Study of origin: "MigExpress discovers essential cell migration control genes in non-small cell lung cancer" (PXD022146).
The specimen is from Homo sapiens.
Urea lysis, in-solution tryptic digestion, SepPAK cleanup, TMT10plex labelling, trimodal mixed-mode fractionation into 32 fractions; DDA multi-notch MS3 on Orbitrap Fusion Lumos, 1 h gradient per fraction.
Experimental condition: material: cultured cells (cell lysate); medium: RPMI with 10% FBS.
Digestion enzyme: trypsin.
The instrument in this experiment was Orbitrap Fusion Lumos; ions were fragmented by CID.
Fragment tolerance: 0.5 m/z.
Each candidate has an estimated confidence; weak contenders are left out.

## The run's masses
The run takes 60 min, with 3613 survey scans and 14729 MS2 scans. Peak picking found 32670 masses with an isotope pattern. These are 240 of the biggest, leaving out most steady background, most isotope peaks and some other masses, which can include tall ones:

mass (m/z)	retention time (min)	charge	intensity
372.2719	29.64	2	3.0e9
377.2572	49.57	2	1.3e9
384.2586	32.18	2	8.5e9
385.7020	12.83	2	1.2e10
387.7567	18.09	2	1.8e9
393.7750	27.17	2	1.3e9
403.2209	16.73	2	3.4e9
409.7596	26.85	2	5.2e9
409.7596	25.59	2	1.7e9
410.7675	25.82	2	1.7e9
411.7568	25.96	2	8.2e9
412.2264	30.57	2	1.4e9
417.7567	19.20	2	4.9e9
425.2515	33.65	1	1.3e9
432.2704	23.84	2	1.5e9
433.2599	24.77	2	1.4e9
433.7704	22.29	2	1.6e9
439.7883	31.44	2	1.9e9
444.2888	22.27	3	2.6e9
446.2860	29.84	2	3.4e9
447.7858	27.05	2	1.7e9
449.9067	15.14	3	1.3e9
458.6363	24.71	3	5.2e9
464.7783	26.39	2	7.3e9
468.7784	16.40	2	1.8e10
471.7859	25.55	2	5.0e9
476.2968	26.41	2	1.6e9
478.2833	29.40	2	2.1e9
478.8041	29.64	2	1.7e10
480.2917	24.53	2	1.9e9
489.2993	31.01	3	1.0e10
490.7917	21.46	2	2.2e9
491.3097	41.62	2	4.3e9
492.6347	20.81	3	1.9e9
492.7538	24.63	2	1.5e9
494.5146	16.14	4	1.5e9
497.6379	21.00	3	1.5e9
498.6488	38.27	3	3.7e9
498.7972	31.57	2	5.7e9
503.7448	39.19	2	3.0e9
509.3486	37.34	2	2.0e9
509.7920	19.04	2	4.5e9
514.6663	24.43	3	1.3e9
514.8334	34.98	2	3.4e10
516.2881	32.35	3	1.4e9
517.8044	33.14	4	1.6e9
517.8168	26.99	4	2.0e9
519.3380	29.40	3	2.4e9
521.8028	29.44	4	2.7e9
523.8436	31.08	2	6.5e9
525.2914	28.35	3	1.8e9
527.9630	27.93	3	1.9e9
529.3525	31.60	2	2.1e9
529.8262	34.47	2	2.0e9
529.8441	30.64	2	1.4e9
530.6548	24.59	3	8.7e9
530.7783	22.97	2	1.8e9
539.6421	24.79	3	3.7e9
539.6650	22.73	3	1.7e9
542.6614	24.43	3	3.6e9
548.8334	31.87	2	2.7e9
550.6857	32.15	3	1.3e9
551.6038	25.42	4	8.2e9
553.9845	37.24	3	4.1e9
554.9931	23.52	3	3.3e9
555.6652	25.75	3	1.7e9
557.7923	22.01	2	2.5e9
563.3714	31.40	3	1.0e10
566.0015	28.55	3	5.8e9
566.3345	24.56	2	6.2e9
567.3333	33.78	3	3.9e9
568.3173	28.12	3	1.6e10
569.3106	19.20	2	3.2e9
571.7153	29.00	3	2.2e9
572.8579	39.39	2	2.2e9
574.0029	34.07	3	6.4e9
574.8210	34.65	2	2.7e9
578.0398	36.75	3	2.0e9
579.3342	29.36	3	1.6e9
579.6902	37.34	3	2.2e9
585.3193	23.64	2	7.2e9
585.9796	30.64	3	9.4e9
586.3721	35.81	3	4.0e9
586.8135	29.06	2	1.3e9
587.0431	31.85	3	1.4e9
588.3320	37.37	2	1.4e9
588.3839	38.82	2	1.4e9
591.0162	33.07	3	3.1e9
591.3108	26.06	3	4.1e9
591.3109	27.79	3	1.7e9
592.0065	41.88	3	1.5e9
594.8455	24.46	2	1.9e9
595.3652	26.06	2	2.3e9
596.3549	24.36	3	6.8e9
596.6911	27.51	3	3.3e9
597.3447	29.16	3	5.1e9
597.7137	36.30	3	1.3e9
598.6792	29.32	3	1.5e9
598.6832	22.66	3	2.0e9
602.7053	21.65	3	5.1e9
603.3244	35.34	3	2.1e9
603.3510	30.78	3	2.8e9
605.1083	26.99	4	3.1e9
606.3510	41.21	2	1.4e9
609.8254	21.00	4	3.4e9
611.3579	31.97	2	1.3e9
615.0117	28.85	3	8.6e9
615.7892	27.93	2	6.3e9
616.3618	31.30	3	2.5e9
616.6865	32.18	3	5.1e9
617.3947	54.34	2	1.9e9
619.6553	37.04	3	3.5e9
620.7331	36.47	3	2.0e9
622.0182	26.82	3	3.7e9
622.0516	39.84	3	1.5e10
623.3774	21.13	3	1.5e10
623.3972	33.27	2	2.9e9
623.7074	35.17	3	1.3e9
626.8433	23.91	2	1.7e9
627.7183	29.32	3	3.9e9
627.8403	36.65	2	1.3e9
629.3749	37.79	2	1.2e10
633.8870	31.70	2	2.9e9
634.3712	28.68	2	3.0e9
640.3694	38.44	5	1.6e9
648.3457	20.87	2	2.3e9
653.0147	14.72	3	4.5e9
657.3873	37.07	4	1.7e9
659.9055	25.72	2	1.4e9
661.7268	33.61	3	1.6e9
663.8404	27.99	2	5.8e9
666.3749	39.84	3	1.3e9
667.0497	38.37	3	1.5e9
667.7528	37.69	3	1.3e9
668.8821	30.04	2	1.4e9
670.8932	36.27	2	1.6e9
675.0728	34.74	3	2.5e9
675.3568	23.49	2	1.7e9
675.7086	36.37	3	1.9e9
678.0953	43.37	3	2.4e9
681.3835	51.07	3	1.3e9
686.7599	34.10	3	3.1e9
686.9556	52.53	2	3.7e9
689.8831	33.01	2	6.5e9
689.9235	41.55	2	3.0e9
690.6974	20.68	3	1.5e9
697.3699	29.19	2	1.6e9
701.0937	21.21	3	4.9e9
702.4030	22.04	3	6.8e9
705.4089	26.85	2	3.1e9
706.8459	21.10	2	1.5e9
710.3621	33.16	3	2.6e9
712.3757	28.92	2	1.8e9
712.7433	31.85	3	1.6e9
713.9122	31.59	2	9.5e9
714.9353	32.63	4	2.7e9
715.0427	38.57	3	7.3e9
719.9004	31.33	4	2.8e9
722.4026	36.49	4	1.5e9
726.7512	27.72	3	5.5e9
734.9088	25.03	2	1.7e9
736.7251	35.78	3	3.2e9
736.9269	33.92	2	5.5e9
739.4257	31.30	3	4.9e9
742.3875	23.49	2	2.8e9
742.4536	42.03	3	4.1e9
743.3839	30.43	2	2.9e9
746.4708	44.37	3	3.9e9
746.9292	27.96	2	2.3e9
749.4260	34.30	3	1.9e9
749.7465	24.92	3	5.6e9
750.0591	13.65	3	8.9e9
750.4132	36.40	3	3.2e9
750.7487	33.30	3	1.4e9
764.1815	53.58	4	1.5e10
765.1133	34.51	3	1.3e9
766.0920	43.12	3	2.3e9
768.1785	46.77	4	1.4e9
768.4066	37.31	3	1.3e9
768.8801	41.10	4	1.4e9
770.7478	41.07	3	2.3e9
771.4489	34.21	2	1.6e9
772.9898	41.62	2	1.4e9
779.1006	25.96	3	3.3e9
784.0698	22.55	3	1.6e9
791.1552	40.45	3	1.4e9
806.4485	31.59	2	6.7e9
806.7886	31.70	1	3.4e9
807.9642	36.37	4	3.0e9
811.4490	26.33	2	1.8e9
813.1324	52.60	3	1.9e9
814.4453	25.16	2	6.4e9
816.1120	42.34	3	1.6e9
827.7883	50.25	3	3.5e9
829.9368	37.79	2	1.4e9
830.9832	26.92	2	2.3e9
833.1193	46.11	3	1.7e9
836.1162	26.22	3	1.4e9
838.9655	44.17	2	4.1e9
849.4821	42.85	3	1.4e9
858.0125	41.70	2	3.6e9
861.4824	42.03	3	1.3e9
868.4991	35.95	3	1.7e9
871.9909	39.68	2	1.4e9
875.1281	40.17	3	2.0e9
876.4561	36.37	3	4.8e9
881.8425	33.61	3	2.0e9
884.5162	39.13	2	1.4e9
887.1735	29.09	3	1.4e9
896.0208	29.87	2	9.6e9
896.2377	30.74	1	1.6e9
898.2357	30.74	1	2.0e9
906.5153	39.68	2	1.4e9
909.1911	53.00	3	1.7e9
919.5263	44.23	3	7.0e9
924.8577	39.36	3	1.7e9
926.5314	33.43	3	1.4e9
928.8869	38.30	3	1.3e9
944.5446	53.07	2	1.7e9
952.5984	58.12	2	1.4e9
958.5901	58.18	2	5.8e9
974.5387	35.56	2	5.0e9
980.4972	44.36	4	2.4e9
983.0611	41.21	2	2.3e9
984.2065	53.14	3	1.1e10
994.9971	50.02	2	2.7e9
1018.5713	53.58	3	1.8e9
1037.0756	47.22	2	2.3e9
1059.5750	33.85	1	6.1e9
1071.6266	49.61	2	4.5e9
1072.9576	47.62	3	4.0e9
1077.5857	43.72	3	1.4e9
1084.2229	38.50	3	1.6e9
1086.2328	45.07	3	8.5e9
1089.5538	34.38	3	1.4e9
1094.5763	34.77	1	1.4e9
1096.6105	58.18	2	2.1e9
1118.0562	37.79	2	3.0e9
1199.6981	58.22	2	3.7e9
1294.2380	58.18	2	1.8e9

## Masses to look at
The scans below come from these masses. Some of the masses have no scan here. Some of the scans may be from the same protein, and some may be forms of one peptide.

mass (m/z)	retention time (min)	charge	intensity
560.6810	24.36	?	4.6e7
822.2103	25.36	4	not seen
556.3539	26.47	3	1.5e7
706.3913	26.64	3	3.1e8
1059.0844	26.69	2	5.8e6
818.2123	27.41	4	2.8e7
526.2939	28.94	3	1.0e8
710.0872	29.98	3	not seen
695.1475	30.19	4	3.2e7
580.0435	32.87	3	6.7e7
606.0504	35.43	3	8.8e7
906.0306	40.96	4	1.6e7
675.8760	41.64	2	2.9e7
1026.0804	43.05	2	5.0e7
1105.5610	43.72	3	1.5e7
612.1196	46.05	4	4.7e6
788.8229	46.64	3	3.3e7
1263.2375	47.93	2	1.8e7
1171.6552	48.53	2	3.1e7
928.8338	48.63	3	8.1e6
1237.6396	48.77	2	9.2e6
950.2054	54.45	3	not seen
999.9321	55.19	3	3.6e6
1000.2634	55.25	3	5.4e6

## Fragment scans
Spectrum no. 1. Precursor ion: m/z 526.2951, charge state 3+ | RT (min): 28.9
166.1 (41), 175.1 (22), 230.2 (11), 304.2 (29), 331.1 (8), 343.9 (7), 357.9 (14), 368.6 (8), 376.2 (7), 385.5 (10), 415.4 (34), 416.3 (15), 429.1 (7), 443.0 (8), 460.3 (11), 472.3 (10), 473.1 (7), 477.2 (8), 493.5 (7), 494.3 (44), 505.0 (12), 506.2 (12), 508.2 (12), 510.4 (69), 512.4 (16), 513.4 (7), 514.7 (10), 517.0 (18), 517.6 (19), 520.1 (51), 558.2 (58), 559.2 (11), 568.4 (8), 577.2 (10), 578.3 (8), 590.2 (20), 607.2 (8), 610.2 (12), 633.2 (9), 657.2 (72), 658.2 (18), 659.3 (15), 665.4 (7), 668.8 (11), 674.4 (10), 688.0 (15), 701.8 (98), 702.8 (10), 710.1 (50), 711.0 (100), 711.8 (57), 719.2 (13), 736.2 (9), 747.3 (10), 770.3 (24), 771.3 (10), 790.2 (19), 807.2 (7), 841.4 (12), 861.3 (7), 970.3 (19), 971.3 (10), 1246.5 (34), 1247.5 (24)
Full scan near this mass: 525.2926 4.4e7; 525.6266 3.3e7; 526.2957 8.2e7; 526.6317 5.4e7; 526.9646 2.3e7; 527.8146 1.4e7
Identified fragments:
ion	m/z
y1 +R	175.1
y2 +R	331.1
y2++	166.1
y3 +E	460.3
y4 +F	607.2
y4++	304.2
y5 +E	736.2
y5++	368.6
y6 +A	807.2
y8++ +VL	510.4
y10++ +AE	610.2
b2 +[TMT6plex]-QA	429.1
b3 +E	558.2
b4 +V	657.2
b5 +L	770.3
b5++	385.5
b6 +A	841.4
b7 +E	970.3
b9 +FE	1246.5
b10++ +R	701.8
y4-NH3	590.2
y5-NH3	719.2
y6-NH3	790.2
precursor-H2O+++	520.1
b4 13C	658.2
b5 13C	771.3
b7 13C	971.3
b9 13C	1247.5
Interpretation: [TMT6plex]-QAEVLAEFERR (confidence 0.99)

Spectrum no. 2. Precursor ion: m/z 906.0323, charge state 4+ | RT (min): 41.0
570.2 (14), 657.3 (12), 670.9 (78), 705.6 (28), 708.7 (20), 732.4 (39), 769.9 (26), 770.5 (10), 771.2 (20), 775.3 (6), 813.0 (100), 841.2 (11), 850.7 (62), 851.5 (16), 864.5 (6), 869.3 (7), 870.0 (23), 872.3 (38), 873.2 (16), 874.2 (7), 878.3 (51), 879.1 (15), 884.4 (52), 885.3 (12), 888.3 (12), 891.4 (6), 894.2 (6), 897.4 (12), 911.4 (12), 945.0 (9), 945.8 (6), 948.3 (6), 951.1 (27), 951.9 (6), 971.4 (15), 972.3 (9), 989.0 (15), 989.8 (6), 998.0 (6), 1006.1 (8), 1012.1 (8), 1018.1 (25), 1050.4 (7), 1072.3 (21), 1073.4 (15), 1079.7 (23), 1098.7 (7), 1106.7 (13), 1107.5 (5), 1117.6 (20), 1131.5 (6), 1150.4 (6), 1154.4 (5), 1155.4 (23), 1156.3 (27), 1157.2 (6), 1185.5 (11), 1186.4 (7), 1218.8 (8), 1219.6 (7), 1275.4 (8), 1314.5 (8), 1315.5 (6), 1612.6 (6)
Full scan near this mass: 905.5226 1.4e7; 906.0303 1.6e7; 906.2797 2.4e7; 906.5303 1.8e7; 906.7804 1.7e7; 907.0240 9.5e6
Identified fragments:
ion	m/z
y5	570.2
y6 +S	657.3
y7 +N	771.2
y8 +T	872.3
y9 +V	971.4
y10 +T	1072.3
y11 +I	1185.5
y12 +E	1314.5
y18++	1106.7
b13+++	708.7
b15++ +AL	1154.4
b16++ +E	1218.8
b16+++	813.0
b17++ +I	1275.4
b17+++	850.7
b18+++ +T	884.4
b20+++ +VT	951.1
b21+++ +N	989.0
b22+++ +S	1018.1
b9++ or y13-H2O++	705.6
b15+++ or b10++	769.9
y8 13C	873.2
y9 13C	972.3
y10 13C	1073.4
y11 13C	1186.4
y12 13C	1315.5
Interpretation: [TMT6plex]-GVPELVLK[TMT6plex]DQK[TMT6plex]DIALEITVTNSPSNPR (confidence 0.99)

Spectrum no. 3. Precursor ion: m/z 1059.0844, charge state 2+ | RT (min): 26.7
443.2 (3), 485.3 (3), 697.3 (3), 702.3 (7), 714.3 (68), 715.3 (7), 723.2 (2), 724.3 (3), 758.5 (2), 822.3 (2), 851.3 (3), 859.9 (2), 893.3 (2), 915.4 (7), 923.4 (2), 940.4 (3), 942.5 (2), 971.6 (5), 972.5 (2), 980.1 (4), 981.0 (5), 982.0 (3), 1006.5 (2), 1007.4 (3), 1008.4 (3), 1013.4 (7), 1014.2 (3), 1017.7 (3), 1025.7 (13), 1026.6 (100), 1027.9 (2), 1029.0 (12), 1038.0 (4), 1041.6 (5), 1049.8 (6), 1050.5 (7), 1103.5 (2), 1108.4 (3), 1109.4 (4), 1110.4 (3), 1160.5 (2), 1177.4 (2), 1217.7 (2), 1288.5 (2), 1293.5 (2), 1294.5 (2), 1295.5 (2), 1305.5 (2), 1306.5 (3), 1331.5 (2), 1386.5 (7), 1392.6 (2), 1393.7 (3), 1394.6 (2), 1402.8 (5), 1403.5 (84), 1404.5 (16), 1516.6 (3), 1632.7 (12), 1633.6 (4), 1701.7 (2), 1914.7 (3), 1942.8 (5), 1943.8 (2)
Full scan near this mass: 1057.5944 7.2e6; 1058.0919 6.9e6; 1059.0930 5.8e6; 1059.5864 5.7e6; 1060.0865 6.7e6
Identified fragments:
ion	m/z
y6	714.3
y11	1177.4
y15	1632.7
b2 +[TMT6plex]-VR	485.3
b6	940.4
b7 +Y	1103.5
b10 +GGA	1288.5
b11 +D	1403.5
b12 +I	1516.6
b14 +GQ	1701.7
b14++	851.3
b15++ +Q	915.4
b16 +I	1942.8
y6-NH3	697.3
b4-H2O	724.3
b6-NH3	923.4
b11-NH3	1386.5
y6 13C	715.3
b11 13C	1404.5
y15 13C	1633.6
b16 13C	1943.8
Interpretation: [TMT6plex]-VRPC[Carbamidomethyl]VVYGGADIGQQIR (confidence 0.99)

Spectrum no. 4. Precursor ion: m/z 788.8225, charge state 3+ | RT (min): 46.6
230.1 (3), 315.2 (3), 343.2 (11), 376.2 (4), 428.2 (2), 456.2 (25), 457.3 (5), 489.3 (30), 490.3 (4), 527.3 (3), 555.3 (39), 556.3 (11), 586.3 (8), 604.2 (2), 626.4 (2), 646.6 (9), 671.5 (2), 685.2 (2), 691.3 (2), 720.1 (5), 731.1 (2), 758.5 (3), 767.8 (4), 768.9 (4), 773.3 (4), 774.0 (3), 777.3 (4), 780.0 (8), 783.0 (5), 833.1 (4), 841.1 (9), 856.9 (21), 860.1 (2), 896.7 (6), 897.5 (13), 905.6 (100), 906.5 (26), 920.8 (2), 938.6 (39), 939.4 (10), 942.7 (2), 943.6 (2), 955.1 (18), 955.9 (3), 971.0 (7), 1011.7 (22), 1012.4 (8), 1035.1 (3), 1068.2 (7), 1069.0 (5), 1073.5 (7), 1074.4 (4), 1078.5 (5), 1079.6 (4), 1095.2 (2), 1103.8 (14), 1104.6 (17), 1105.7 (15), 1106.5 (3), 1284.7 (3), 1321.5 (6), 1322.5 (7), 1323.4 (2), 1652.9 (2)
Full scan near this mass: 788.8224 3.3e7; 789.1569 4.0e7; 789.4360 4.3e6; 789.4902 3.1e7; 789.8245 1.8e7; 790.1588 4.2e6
Identified fragments:
ion	m/z
y1 +K[TMT6plex]	376.2
y2 +L	489.3
y4 +SD	691.3
y8	1073.5
y13++	856.9
y14++ +P	905.6
y15++ +V	955.1
y16++ +L	1011.7
b1 +[TMT6plex]-L	343.2
b2 +L	456.2
b3 +V	555.3
b9++	646.6
b15++	938.6
y3-H2O	586.3
y5-NH3	773.3
a1	315.2
a2	428.2
a3	527.3
b2 13C	457.3
y2 13C	490.3
b3 13C	556.3
y8 13C	1074.4
Interpretation: [TMT6plex]-LLVPPLC[Carbamidomethyl]IRPSVVSDLK[TMT6plex] (confidence 0.99)

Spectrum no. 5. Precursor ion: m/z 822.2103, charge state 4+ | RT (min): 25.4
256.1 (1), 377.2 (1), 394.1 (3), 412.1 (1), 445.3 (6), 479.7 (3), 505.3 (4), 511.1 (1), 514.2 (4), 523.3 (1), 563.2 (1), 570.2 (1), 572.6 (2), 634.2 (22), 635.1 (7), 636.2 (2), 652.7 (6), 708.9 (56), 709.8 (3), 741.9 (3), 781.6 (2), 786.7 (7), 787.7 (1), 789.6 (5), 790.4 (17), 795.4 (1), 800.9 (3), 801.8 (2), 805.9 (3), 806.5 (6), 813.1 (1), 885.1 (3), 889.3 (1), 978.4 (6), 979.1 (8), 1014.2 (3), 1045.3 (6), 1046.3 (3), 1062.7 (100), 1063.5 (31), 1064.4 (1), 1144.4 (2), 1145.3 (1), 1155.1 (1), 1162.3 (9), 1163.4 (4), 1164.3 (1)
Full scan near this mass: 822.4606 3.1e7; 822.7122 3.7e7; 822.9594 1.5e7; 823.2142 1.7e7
Identified fragments:
ion	m/z
y6++	479.7
y14++	979.1
y14+++	652.7
y15++ +A	1014.2
y16++ +P	1062.7
y16+++	708.9
y17+++ +V	741.9
y22+++	885.1
b4	634.2
b10	1162.3
y2-H2O	514.2
b9-H2O	1045.3
b4 13C	635.1
b9-H2O 13C	1046.3
b10 13C	1163.4
Interpretation: [TMT6plex]-DM[Oxidation]AAPGTSSVPAPTAGNAEK[TMT6plex]LEIAK[TMT6plex]R (confidence 0.90)

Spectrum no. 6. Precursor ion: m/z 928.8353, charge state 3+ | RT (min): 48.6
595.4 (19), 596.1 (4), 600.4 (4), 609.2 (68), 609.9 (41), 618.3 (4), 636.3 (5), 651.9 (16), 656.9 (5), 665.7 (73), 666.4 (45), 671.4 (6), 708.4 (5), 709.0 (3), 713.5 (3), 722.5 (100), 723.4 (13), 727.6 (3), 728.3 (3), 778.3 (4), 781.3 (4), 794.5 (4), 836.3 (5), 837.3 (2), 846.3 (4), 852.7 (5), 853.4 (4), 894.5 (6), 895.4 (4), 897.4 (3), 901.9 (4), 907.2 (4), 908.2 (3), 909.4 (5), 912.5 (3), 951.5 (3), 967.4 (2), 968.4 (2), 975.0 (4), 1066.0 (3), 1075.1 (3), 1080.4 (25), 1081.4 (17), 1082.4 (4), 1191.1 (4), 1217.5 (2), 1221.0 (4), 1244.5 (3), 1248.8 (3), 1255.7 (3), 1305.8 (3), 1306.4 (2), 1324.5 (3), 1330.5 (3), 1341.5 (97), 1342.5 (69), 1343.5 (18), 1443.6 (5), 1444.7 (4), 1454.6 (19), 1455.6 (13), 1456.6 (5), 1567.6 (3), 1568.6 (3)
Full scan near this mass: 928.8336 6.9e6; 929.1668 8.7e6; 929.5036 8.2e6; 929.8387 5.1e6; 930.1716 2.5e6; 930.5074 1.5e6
Identified fragments:
ion	m/z
y5	636.3
y7 +TV	836.3
y8 +M	967.4
y9 +N	1081.4
y10 +Y	1244.5
y11 +P	1341.5
y11++	671.4
y12 +L	1454.6
y13 +L	1567.6
b3 +[TMT6plex]-LQF	618.3
b4 +Y	781.3
b5 +I	894.5
b6 +G	951.5
b7 +E	1080.4
b8 +H	1217.5
b8++	609.2
b9 +L	1330.5
b9++	665.7
b10 +L	1443.6
b10++	722.5
b13++ +PYN	909.4
b14++ +M	975.0
y11-NH3	1324.5
y7 13C	837.3
b5 13C	895.4
y9 13C	1082.4
y11 13C	1342.5
b10 13C	1444.7
y12 13C	1455.6
y13 13C	1568.6
Interpretation: [TMT6plex]-LQFYIGEHLLPYNMTVYQAVR (confidence 0.99)

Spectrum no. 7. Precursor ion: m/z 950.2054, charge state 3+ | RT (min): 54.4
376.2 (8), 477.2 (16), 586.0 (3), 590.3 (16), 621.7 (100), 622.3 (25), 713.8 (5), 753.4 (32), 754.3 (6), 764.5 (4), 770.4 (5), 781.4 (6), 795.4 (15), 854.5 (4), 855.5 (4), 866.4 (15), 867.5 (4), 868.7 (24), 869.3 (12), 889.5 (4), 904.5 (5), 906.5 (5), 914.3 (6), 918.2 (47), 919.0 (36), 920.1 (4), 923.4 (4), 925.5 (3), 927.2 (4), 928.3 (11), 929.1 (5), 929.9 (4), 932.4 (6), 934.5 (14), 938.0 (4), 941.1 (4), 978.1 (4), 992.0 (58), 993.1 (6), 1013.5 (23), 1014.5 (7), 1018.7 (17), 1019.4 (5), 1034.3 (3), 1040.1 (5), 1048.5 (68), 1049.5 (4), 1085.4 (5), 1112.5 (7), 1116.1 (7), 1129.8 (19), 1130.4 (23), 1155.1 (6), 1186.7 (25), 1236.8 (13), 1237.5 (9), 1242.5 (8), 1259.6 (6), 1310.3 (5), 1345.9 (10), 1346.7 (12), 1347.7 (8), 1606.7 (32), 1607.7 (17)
Identified fragments:
ion	m/z
y1 +K[TMT6plex]	376.2
y2 +T	477.2
y3 +L	590.3
y4 +Y	753.4
y5 +L	866.4
y6 +F	1013.5
y7 +V	1112.5
y8 +F	1259.6
y11 +PSY	1606.7
y15++	1155.1
y16++ +Y	1236.8
b4	770.4
b6 +K[TMT6plex]D	1242.5
b6++	621.7
b8++ +PS	713.8
b9++ +Y	795.4
b10++ +F	868.7
b11++ +V	918.2
b12++ +F	992.0
b13++ +L	1048.5
b14++ +Y	1130.4
b15++ +L	1186.7
b16++ +T	1237.5
y4 13C	754.3
y5 13C	867.5
y6 13C	1014.5
y11 13C	1607.7
Interpretation: [TMT6plex]-FYTEK[TMT6plex]DPSYFVFLYLTK[TMT6plex] (confidence 0.99)

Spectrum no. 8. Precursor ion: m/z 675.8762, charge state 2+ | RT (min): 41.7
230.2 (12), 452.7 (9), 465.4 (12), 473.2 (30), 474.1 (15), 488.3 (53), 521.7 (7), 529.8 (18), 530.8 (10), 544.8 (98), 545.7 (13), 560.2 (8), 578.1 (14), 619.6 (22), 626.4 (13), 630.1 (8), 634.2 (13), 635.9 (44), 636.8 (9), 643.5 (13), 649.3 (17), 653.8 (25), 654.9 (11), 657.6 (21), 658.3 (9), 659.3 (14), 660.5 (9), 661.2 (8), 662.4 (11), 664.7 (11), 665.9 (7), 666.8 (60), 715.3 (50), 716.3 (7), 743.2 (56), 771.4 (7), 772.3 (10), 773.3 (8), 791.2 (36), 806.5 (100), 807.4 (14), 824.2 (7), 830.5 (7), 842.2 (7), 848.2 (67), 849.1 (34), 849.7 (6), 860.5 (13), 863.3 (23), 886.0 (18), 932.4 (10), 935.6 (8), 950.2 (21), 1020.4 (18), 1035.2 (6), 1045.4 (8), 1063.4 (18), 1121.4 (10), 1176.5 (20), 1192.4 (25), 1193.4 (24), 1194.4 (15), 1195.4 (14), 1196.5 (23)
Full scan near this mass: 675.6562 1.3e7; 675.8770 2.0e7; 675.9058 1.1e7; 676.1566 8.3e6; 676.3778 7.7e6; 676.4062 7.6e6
Identified fragments:
ion	m/z
y4	488.3
y7 +SVW	860.5
y8 +C[Carbamidomethyl]	1020.4
b3 +[TMT6plex]-TC[Carbamidomethyl]S	578.1
b5 +VW	863.3
b6 +S	950.2
b7 +L	1063.4
b8 +L	1176.5
b3-H2O	560.2
b6-H2O	932.4
b7-H2O	1045.4
a4	649.3
precursor-H2O++	666.8
Interpretation: [TMT6plex]-TC[Carbamidomethyl]SVWSLLR (confidence 0.99)

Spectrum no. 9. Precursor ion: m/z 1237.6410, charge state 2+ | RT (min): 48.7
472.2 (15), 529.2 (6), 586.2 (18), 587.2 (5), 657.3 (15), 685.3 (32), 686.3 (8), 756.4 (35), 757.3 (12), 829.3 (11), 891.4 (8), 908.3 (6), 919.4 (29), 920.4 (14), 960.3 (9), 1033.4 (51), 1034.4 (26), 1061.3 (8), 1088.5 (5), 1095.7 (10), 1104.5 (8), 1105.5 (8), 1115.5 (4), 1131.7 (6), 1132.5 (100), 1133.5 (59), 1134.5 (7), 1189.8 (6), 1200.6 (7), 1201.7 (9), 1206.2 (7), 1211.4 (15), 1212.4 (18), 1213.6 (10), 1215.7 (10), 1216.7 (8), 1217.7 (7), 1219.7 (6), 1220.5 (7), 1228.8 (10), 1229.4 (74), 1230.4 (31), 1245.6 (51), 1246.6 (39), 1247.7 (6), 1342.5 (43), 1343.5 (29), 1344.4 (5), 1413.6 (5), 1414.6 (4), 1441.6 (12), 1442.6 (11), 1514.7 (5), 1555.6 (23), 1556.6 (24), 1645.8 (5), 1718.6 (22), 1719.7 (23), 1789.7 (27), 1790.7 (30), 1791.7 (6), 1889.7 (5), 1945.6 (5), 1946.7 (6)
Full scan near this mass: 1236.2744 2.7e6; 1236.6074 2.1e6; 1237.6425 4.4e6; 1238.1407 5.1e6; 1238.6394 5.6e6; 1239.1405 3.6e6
Identified fragments:
ion	m/z
y7	829.3
y8 +M	960.3
y9 +T	1061.3
y11 +PA	1229.4
y12 +I	1342.5
y13 +V	1441.6
y14 +N	1555.6
y15 +Y	1718.6
y16 +A	1789.7
b2 +[TMT6plex]-LE	472.2
b3 +G	529.2
b4 +G	586.2
b5 +V	685.3
b6 +A	756.4
b7 +Y	919.4
b8 +N	1033.4
b9 +V	1132.5
b10 +I	1245.6
b12 +PA	1413.6
b13 +T	1514.7
b14 +M	1645.8
y11-H2O	1211.4
y11-NH3	1212.4
a5	657.3
a7	891.4
a9	1104.5
precursor-H2O++	1228.8
b4 13C	587.2
b5 13C	686.3
b6 13C	757.3
b7 13C	920.4
b8 13C	1034.4
b9 13C	1133.5
y11-NH3 13C	1213.6
y11 13C	1230.4
b10 13C	1246.6
y12 13C	1343.5
b12 13C	1414.6
y13 13C	1442.6
y14 13C	1556.6
y15 13C	1719.7
y16 13C	1790.7
Interpretation: [TMT6plex]-LEGGVAYNVIPATMSASFDFR (confidence 0.99)

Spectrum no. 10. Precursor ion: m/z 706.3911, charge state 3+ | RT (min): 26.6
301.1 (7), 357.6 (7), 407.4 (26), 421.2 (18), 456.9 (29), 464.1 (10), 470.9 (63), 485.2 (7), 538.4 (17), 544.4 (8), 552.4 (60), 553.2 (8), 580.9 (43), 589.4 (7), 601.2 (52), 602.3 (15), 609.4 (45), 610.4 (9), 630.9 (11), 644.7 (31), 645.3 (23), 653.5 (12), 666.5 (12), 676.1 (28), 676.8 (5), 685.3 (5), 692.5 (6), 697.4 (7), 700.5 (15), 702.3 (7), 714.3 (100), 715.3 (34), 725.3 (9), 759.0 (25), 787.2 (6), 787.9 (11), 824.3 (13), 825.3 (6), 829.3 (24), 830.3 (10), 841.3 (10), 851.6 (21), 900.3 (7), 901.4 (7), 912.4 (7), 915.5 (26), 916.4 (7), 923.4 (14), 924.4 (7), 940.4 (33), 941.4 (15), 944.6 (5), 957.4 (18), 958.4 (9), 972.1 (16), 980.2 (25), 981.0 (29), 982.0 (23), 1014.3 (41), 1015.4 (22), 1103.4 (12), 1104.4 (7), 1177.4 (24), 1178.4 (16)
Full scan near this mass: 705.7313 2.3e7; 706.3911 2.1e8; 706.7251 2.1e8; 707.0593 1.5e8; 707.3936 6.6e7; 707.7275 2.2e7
Same neutral mass as scan 3, in a different charge state and at about the same time. The peaks in common include scan 3's b2, b6, b7, b14++, b15++, y6 and y11.
Identified fragments:
ion	m/z
y5	601.2
y6 +I	714.3
y6++	357.6
y7 +D	829.3
y8 +A	900.3
y9 +G	957.4
y10 +G	1014.3
y11 +Y	1177.4
y11++	589.4
b2 +[TMT6plex]-VR	485.2
b5 +PC[Carbamidomethyl]V	841.3
b5++	421.2
b6 +V	940.4
b6++	470.9
b7 +Y	1103.4
b7++	552.4
b8++ +G	580.9
b9++ +G	609.4
b10++ +A	644.7
b11++ +D	702.3
b12++ +I	759.0
b13++ +G	787.9
b14++ +Q	851.6
b15++ +Q	915.5
b16++ +I	972.1
b4-NH3	725.3
b5-NH3	824.3
b6-NH3	923.4
a6	912.4
precursor-H2O+++	700.5
y5 13C	602.3
y6 13C	715.3
b5-NH3 13C	825.3
y7 13C	830.3
b6-NH3 13C	924.4
b6 13C	941.4
y9 13C	958.4
y10 13C	1015.4
b7 13C	1104.4
y11 13C	1178.4
Interpretation: [TMT6plex]-VRPC[Carbamidomethyl]VVYGGADIGQQIR (confidence 0.99)

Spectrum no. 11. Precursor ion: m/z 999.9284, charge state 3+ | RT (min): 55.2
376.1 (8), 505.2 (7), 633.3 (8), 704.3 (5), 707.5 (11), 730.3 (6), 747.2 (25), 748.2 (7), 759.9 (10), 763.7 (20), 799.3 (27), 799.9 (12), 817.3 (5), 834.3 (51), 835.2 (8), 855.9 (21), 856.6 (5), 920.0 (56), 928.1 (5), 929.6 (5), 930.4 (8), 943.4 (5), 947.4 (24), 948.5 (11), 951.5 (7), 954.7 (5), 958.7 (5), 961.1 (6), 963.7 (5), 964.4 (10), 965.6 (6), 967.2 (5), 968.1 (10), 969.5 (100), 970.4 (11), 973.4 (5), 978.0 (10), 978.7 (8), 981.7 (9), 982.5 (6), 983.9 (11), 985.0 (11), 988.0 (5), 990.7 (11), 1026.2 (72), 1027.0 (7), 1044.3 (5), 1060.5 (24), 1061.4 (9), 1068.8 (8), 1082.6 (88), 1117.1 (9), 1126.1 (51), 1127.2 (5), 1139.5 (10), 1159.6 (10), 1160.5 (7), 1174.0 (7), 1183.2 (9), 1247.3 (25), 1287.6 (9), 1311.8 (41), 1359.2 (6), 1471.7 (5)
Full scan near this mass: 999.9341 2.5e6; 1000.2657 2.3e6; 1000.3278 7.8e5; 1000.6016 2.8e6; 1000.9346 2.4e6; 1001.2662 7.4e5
Identified fragments:
ion	m/z
y1 +K[TMT6plex]	376.1
y2 +E	505.2
y3 +Q	633.3
y4 +N	747.2
y5 +S	834.3
y6 +I	947.4
y7 +L	1060.5
y8 +V	1159.6
y9 +Q	1287.6
y11 +AL	1471.7
y16++	978.0
b9++	707.5
b10++ +I	763.7
b11++ +A	799.3
b12++ +L	855.9
b13++ +Q	920.0
b14++ +V	969.5
b15++ +L	1026.2
b16++ +I	1082.6
b17++ +S	1126.1
b18++ +N	1183.2
b19++ +Q	1247.3
b20++ +E	1311.8
y4-NH3	730.3
y5-NH3	817.3
y6-NH3	930.4
b17-H2O++	1117.1
b18-H2O++	1174.0
y4 13C	748.2
y5 13C	835.2
y6 13C	948.5
y7 13C	1061.4
y8 13C	1160.5
Interpretation: [TMT6plex]-EMPVK[TMT6plex]VEAAIALQVLISNQEK[TMT6plex] (confidence 0.99)

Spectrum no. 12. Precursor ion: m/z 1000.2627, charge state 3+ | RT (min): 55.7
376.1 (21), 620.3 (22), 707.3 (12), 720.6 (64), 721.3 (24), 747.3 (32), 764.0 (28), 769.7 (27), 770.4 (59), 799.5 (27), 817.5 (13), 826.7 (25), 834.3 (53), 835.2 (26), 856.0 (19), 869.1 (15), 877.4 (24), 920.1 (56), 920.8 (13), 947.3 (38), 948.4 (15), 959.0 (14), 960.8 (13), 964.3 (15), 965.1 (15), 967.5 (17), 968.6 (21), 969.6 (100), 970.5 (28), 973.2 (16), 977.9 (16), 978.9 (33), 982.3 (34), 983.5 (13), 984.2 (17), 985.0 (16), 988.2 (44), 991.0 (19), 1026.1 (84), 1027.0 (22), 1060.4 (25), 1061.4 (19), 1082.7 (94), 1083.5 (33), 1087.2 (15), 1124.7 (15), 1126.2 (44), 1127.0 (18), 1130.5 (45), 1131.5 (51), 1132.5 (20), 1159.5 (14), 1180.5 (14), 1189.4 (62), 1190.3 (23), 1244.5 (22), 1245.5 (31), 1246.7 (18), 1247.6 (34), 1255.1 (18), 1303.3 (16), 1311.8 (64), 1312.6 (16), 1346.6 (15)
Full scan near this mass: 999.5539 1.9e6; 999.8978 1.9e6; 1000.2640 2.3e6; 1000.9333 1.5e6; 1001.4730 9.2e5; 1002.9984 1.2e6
Identified fragments:
ion	m/z
y1 +K[TMT6plex]	376.1
y4 +NQE	747.3
y5 +S	834.3
y6 +I	947.3
y7 +L	1060.4
y8 +V	1159.5
y16++	977.9
y19++ +PVK[TMT6plex]	1255.1
b9++	707.3
b10++ +I	764.0
b11++ +A	799.5
b12++ +L	856.0
b13++ +Q	920.1
b14++ +V	969.6
b15++ +L	1026.1
b16++ +I	1082.7
b17++ +S	1126.2
b19++ +NQ	1247.6
b20++ +E	1311.8
y5 13C	835.2
y6 13C	948.4
y7 13C	1061.4
Interpretation: [TMT6plex]-EMPVK[TMT6plex]VEAAIALQVLISNQEK[TMT6plex] as its M+1 isotope (confidence 0.99)

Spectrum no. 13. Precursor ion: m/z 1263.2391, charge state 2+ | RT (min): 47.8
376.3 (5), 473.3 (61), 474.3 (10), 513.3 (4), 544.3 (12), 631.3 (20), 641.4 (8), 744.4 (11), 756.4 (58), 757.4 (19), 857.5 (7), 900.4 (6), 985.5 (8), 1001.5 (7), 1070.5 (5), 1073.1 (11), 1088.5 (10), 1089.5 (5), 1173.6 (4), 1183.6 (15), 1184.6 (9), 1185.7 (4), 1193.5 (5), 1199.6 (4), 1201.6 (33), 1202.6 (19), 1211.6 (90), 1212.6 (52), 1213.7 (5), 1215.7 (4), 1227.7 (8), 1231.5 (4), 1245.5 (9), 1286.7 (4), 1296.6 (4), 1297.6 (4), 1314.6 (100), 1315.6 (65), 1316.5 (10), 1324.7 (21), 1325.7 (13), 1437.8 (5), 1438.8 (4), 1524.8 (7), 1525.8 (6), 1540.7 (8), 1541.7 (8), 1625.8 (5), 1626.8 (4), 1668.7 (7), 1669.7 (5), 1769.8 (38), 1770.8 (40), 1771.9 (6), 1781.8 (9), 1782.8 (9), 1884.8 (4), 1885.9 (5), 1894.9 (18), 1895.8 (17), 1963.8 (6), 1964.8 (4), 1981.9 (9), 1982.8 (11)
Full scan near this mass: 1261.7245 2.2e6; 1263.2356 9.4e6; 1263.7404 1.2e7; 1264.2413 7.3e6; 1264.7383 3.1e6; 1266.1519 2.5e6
Identified fragments:
ion	m/z
y1 +K[TMT6plex]	376.3
y2 +P	473.3
y3 +A	544.3
y4 +S	631.3
y5 +L	744.4
y6 +L	857.5
y7 +Q	985.5
y9 +PE	1211.6
y10 +L	1324.7
y11 +L	1437.8
y12 +S	1524.8
y13 +T	1625.8
y15 +GS	1769.8
b3 +[TMT6plex]-LGL	513.3
b4 +Q	641.4
b5 +D	756.4
b7 +GS	900.4
b8 +T	1001.5
b9 +S	1088.5
b10 +L	1201.6
b11 +L	1314.6
b13 +PE	1540.7
b14 +Q	1668.7
b15 +L	1781.8
b16 +L	1894.9
b17 +S	1981.9
y9-H2O	1193.5
b9-H2O	1070.5
b10-H2O	1183.6
b11-H2O	1296.6
b11-NH3	1297.6
a10	1173.6
a11	1286.7
y2 13C	474.3
b5 13C	757.4
b9 13C	1089.5
b10-H2O 13C	1184.6
b10 13C	1202.6
y9 13C	1212.6
b11 13C	1315.6
y10 13C	1325.7
y11 13C	1438.8
y12 13C	1525.8
b13 13C	1541.7
y13 13C	1626.8
b14 13C	1669.7
y15 13C	1770.8
b15 13C	1782.8
b16 13C	1895.8
b17 13C	1982.8
Interpretation: [TMT6plex]-LGLQDGSTSLLPEQLLSAPK[TMT6plex] (confidence 0.99)

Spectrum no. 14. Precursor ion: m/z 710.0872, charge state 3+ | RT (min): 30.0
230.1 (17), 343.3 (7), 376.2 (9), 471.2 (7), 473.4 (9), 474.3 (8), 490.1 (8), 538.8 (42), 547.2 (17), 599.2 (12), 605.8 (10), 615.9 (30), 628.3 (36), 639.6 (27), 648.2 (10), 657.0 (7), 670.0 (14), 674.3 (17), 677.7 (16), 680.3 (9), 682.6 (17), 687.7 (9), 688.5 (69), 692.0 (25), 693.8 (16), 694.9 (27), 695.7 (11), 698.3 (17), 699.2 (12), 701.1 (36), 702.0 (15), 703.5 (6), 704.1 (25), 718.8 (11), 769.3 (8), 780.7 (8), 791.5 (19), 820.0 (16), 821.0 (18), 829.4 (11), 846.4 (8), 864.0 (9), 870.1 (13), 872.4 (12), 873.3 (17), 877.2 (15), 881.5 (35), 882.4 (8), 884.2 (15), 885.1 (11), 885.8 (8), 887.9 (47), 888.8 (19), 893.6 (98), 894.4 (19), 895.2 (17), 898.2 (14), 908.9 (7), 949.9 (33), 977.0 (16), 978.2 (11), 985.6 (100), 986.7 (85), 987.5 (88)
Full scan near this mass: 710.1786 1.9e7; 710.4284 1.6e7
Identified fragments:
ion	m/z
y1 +K[TMT6plex]	376.2
y2 +N	490.1
y3 +G	547.2
y5 +YY	873.3
y6++ +K[TMT6plex]	615.9
y10++	829.4
y11++ +Q	893.6
b1 +[TMT6plex]-L	343.3
b2 +Q	471.2
b3 +Q	599.2
b4 +V	698.3
b5 +A	769.3
b7++ +EK[TMT6plex]	628.3
b9++ +YY	791.5
b10++ +G	820.0
b11++ +N	877.2
b8-H2O++	701.1
y7++ or b4-H2O	680.3
Interpretation: [TMT6plex]-LQQVAEK[TMT6plex]YYGNK[TMT6plex] (confidence 0.99)

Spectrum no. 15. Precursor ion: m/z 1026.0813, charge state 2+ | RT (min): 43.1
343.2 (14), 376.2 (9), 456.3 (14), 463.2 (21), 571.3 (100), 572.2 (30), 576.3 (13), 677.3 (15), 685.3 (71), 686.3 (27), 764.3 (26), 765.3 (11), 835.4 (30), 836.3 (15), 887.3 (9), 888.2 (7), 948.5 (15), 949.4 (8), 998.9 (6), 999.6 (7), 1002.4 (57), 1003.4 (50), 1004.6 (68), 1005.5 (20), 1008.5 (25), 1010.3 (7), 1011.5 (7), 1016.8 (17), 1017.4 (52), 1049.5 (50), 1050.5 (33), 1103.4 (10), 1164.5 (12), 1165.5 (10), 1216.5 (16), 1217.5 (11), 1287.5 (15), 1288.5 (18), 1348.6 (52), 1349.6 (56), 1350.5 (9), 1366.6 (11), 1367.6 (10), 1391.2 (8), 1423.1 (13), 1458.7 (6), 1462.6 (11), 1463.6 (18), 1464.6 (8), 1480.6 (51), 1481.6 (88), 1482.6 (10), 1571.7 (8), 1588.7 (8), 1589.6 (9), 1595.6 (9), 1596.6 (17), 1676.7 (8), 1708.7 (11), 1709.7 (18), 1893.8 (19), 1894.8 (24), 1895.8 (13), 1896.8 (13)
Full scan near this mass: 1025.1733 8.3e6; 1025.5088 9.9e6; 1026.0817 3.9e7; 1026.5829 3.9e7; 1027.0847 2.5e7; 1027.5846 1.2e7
Identified fragments:
ion	m/z
y1 +K[TMT6plex]	376.2
y2 +S	463.2
y3 +L	576.3
y4 +T	677.3
y5 +S	764.3
y6 +A	835.4
y7 +L	948.5
y8 +T	1049.5
y9 +D	1164.5
y10 +W[Oxidation]	1366.6
y11 +N	1480.6
y12 +D	1595.6
y13 +L	1708.7
b1 +[TMT6plex]-L	343.2
b2 +L	456.3
b3 +D	571.3
b4 +N	685.3
b5 +W[Oxidation]	887.3
b6 +D	1002.4
b7 +T	1103.4
b8 +L	1216.5
b9 +A	1287.5
b12 +STL	1588.7
y11-H2O	1462.6
y11-NH3	1463.6
b11-NH3	1458.7
b12-NH3	1571.7
precursor-H2O++	1017.4
b3 13C	572.2
b4 13C	686.3
y5 13C	765.3
y6 13C	836.3
y7 13C	949.4
y8 13C	1050.5
y9 13C	1165.5
b8 13C	1217.5
y10 13C	1367.6
y11-NH3 13C	1464.6
Interpretation: [TMT6plex]-LLDNW[Oxidation]DTLASTLSK[TMT6plex] (confidence 0.90)

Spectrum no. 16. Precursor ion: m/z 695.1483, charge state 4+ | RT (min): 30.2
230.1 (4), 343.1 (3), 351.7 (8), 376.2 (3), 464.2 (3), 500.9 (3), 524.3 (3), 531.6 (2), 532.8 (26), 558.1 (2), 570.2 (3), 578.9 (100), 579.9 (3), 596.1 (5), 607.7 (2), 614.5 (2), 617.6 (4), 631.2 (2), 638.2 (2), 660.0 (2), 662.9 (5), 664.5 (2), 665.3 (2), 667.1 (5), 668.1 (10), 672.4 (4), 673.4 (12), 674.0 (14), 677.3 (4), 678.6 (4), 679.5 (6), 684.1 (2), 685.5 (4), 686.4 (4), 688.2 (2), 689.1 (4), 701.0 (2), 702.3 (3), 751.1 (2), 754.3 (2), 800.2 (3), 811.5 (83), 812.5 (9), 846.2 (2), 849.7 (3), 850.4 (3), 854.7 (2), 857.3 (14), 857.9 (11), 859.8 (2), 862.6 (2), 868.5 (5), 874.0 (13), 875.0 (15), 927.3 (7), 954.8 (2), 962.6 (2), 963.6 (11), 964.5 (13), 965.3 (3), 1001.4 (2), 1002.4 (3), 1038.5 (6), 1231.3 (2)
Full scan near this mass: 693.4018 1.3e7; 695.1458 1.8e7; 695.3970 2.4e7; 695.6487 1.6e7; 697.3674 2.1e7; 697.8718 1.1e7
Identified fragments:
ion	m/z
y4++	351.7
y7++ +C[Carbamidomethyl]SD	532.8
y12++	811.5
b1 +[TMT6plex]-I	343.1
b6++	578.9
b8++ +PF	701.0
b10++ +VV	800.2
b11++ +D	857.3
b14++ +C[Carbamidomethyl]SD	1038.5
y4-NH3	685.5
Interpretation: [TMT6plex]-IVQK[TMT6plex]NDPFVVDC[Carbamidomethyl]SDK[TMT6plex]LGR (confidence 0.99)

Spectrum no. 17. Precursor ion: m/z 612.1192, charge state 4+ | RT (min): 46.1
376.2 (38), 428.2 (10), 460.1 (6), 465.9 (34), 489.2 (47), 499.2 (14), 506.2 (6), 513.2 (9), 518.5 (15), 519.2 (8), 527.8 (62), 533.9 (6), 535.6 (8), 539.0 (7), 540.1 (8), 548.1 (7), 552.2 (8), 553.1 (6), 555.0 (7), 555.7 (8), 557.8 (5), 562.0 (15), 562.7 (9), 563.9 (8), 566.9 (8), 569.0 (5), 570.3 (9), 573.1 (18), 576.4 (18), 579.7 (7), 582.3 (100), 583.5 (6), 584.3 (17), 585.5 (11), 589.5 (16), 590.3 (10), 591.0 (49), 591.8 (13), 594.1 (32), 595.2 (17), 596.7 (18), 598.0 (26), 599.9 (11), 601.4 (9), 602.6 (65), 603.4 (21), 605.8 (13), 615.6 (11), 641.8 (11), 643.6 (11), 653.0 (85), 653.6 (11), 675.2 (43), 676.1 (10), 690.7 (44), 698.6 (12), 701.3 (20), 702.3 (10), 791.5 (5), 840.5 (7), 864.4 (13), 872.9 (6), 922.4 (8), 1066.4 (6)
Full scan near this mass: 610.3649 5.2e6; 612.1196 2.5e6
Identified fragments:
ion	m/z
y1 +K[TMT6plex]	376.2
y2 +L	489.2
y4 +VL	701.3
y5 +Y	864.4
y7++ +LW	582.3
y10+++ +LHK[TMT6plex]	591.0
b4	675.2
b7++ +LHK[TMT6plex]	641.8
b8++ +L	698.6
b8+++	465.9
b9++ +W	791.5
b9+++	527.8
b10++ +Y	872.9
b11++ +V	922.4
b12+++ +L	653.0
b13+++ +L	690.7
y3-H2O	584.3
b4 13C	676.1
y4 13C	702.3
Interpretation: [TMT6plex]-SNEDLHK[TMT6plex]LWYVLLK[TMT6plex] (confidence 0.99)

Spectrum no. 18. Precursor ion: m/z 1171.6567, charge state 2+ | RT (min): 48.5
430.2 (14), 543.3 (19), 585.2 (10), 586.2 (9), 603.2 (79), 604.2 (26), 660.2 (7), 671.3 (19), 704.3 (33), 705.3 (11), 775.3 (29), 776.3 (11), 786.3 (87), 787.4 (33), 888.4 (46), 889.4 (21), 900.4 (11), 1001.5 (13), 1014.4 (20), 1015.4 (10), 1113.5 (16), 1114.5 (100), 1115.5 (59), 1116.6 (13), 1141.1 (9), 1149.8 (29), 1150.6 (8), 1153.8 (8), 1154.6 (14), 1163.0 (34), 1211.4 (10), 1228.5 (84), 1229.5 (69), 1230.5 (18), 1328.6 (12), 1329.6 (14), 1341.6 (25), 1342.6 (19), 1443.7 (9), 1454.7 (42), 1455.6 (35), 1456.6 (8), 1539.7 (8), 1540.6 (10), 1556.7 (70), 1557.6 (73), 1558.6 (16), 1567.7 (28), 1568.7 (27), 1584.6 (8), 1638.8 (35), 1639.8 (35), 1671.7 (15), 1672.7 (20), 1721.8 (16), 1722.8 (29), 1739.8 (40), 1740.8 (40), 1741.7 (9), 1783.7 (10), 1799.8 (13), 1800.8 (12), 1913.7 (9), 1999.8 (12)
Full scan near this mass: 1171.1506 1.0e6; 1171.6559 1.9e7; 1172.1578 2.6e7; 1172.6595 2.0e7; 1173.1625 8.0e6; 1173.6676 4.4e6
Identified fragments:
ion	m/z
y5	603.2
y6 +T	704.3
y7 +A	775.3
y8 +L	888.4
y9 +I	1001.5
y10 +L	1114.5
y12 +VD	1328.6
y14 +NN	1556.7
y15 +D	1671.7
y16 +Q	1799.8
b2 +[TMT6plex]-LS	430.2
b3 +I	543.3
b4 +Q	671.3
b5 +D	786.3
b6 +N	900.4
b7 +N	1014.4
b8 +V	1113.5
b9 +D	1228.5
b10 +L	1341.6
b11 +I	1454.7
b12 +L	1567.7
b13 +A	1638.8
b14 +T	1739.8
y5-H2O	585.2
y14-NH3	1539.7
b9-NH3	1211.4
b14-H2O	1721.8
b14-NH3	1722.8
y5 13C	604.2
y6 13C	705.3
y7 13C	776.3
b5 13C	787.4
y8 13C	889.4
b7 13C	1015.4
y10 13C	1115.5
b10 13C	1342.6
b11 13C	1455.6
y14-NH3 13C	1540.6
y14 13C	1557.6
b12 13C	1568.7
b13 13C	1639.8
b14 13C	1740.8
y16 13C	1800.8
Interpretation: [TMT6plex]-LSIQDNNVDLILATPPFSR (confidence 0.99)

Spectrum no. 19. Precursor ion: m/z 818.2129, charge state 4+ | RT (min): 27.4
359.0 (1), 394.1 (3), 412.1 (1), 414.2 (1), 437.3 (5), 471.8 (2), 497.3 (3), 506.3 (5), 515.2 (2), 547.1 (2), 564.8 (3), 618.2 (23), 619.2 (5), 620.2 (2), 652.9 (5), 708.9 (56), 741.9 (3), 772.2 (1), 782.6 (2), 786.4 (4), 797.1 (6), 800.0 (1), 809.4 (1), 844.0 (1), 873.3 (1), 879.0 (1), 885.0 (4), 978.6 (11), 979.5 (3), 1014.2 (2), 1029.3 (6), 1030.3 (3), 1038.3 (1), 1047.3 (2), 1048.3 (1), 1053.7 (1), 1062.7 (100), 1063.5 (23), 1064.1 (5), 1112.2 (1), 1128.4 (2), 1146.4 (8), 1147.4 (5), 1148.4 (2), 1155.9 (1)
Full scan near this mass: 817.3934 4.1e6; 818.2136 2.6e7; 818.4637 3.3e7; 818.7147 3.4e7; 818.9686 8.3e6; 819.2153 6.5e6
Against scan 5, this peptide measures about 15.99 Da lighter. Shared peaks include scan 5's y14++, y14+++, y15++, y16++, y16+++, y17+++ and y22+++. Moved by the same mass: that scan's b4 to 618.2, b10 to 1146.4.
Identified fragments:
ion	m/z
y14++	978.6
y14+++	652.9
y15++ +A	1014.2
y16++ +P	1062.7
y16+++	708.9
y17+++ +V	741.9
y22+++	885.0
b4	618.2
b9	1047.3
b10 +V	1146.4
b4 13C	619.2
b9 13C	1048.3
b10 13C	1147.4
Interpretation: [TMT6plex]-DMAAPGTSSVPAPTAGNAEK[TMT6plex]LEIAK[TMT6plex]R (confidence 0.99)

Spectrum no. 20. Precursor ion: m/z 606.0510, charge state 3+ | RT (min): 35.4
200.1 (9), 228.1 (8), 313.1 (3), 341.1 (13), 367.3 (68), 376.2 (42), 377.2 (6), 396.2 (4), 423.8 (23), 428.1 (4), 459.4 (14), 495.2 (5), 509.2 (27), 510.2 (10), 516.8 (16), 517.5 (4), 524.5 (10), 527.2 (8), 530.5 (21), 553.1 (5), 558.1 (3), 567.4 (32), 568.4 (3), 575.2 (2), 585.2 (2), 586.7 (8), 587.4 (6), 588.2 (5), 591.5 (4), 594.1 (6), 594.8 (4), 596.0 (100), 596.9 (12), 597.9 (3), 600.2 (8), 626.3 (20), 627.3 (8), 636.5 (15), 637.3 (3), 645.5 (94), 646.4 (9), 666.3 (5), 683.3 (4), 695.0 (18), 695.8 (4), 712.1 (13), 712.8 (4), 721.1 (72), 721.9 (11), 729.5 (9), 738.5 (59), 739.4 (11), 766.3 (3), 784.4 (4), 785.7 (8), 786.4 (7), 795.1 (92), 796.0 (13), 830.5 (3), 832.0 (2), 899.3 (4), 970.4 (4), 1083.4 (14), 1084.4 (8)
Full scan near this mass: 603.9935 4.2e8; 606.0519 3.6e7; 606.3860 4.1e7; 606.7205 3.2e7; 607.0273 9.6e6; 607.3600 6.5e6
Identified fragments:
ion	m/z
y1 +K[TMT6plex]	376.2
y2++ +K[TMT6plex]	367.3
y3++ +L	423.8
y4++ +A	459.4
y5++ +D	516.8
y6++ +T	567.4
y7++ +G	596.0
y8++ +V	645.5
y9++ +V	695.0
y10++ +S	738.5
y11++ +L	795.1
y11+++	530.5
b2 +NI	228.1
b3 +L	341.1
b4 +S	428.1
b5 +V	527.2
b6 +V	626.3
b7 +G	683.3
b8 +T	784.4
b9 +D	899.3
b10 +A	970.4
b11 +L	1083.4
b12++ +K[TMT6plex]	721.1
y8-H2O++	636.5
y10-H2O++	729.5
b5-H2O	509.2
b12-H2O++	712.1
a2	200.1
a3	313.1
precursor-H2O+++	600.2
y1 13C	377.2
b5-H2O 13C	510.2
b6 13C	627.3
b11 13C	1084.4
Interpretation: NILSVVGTDALK[TMT6plex]K[TMT6plex] (confidence 0.99)

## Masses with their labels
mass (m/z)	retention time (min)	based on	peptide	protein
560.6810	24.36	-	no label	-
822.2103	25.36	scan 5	[TMT6plex]-DM[Oxidation]AAPGTSSVPAPTAGNAEK[TMT6plex]LEIAK[TMT6plex]R	DDX46
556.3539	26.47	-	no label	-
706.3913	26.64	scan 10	[TMT6plex]-VRPC[Carbamidomethyl]VVYGGADIGQQIR	DDX3X (or a close relative)
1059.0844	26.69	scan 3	[TMT6plex]-VRPC[Carbamidomethyl]VVYGGADIGQQIR	DDX3X (or a close relative)
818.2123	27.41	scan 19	[TMT6plex]-DMAAPGTSSVPAPTAGNAEK[TMT6plex]LEIAK[TMT6plex]R	DDX46
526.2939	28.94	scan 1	[TMT6plex]-QAEVLAEFERR	PRPF4
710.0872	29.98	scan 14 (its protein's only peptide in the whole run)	[TMT6plex]-LQQVAEK[TMT6plex]YYGNK[TMT6plex]	UAP1 (rests on one peptide)
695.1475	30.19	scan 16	[TMT6plex]-IVQK[TMT6plex]NDPFVVDC[Carbamidomethyl]SDK[TMT6plex]LGR	ARID1A
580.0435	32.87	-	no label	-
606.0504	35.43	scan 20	NILSVVGTDALK[TMT6plex]K[TMT6plex]	PRPF4
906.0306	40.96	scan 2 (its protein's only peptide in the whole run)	[TMT6plex]-GVPELVLK[TMT6plex]DQK[TMT6plex]DIALEITVTNSPSNPR	ITGA6 (rests on one peptide)
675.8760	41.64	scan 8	[TMT6plex]-TC[Carbamidomethyl]SVWSLLR	MTMR3
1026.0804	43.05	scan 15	[TMT6plex]-LLDNW[Oxidation]DTLASTLSK[TMT6plex]	APOA1 of Bos taurus, a contaminant
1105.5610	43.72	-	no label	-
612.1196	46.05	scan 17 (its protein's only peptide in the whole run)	[TMT6plex]-SNEDLHK[TMT6plex]LWYVLLK[TMT6plex]	MRPL47 (rests on one peptide)
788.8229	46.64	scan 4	[TMT6plex]-LLVPPLC[Carbamidomethyl]IRPSVVSDLK[TMT6plex]	POLR3A
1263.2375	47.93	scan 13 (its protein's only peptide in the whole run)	[TMT6plex]-LGLQDGSTSLLPEQLLSAPK[TMT6plex]	GORAB (rests on one peptide)
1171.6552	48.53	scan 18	[TMT6plex]-LSIQDNNVDLILATPPFSR	ARID1A (or a close relative)
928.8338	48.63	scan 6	[TMT6plex]-LQFYIGEHLLPYNMTVYQAVR	TRIP12
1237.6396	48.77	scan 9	[TMT6plex]-LEGGVAYNVIPATMSASFDFR	ACY1
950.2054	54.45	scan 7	[TMT6plex]-FYTEK[TMT6plex]DPSYFVFLYLTK[TMT6plex]	PREPL
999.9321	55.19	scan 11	[TMT6plex]-EMPVK[TMT6plex]VEAAIALQVLISNQEK[TMT6plex]	IPO7
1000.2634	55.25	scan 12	[TMT6plex]-EMPVK[TMT6plex]VEAAIALQVLISNQEK[TMT6plex] as its M+1 isotope	IPO7

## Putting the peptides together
- Scans 1 and 20: 2 peptides of U4/U6 small nuclear ribonucleoprotein Prp4 (PRPF4, O43172). These scans cover residues 83-93 and 135-147 of its 522 residues.
- Scans 16 and 18: 2 peptides of AT-rich interactive domain-containing protein 1A (ARID1A, O14497). These scans cover residues 1816-1833 and 2125-2143 of its 2285 residues. 1 of the peptides could also come from a close relative.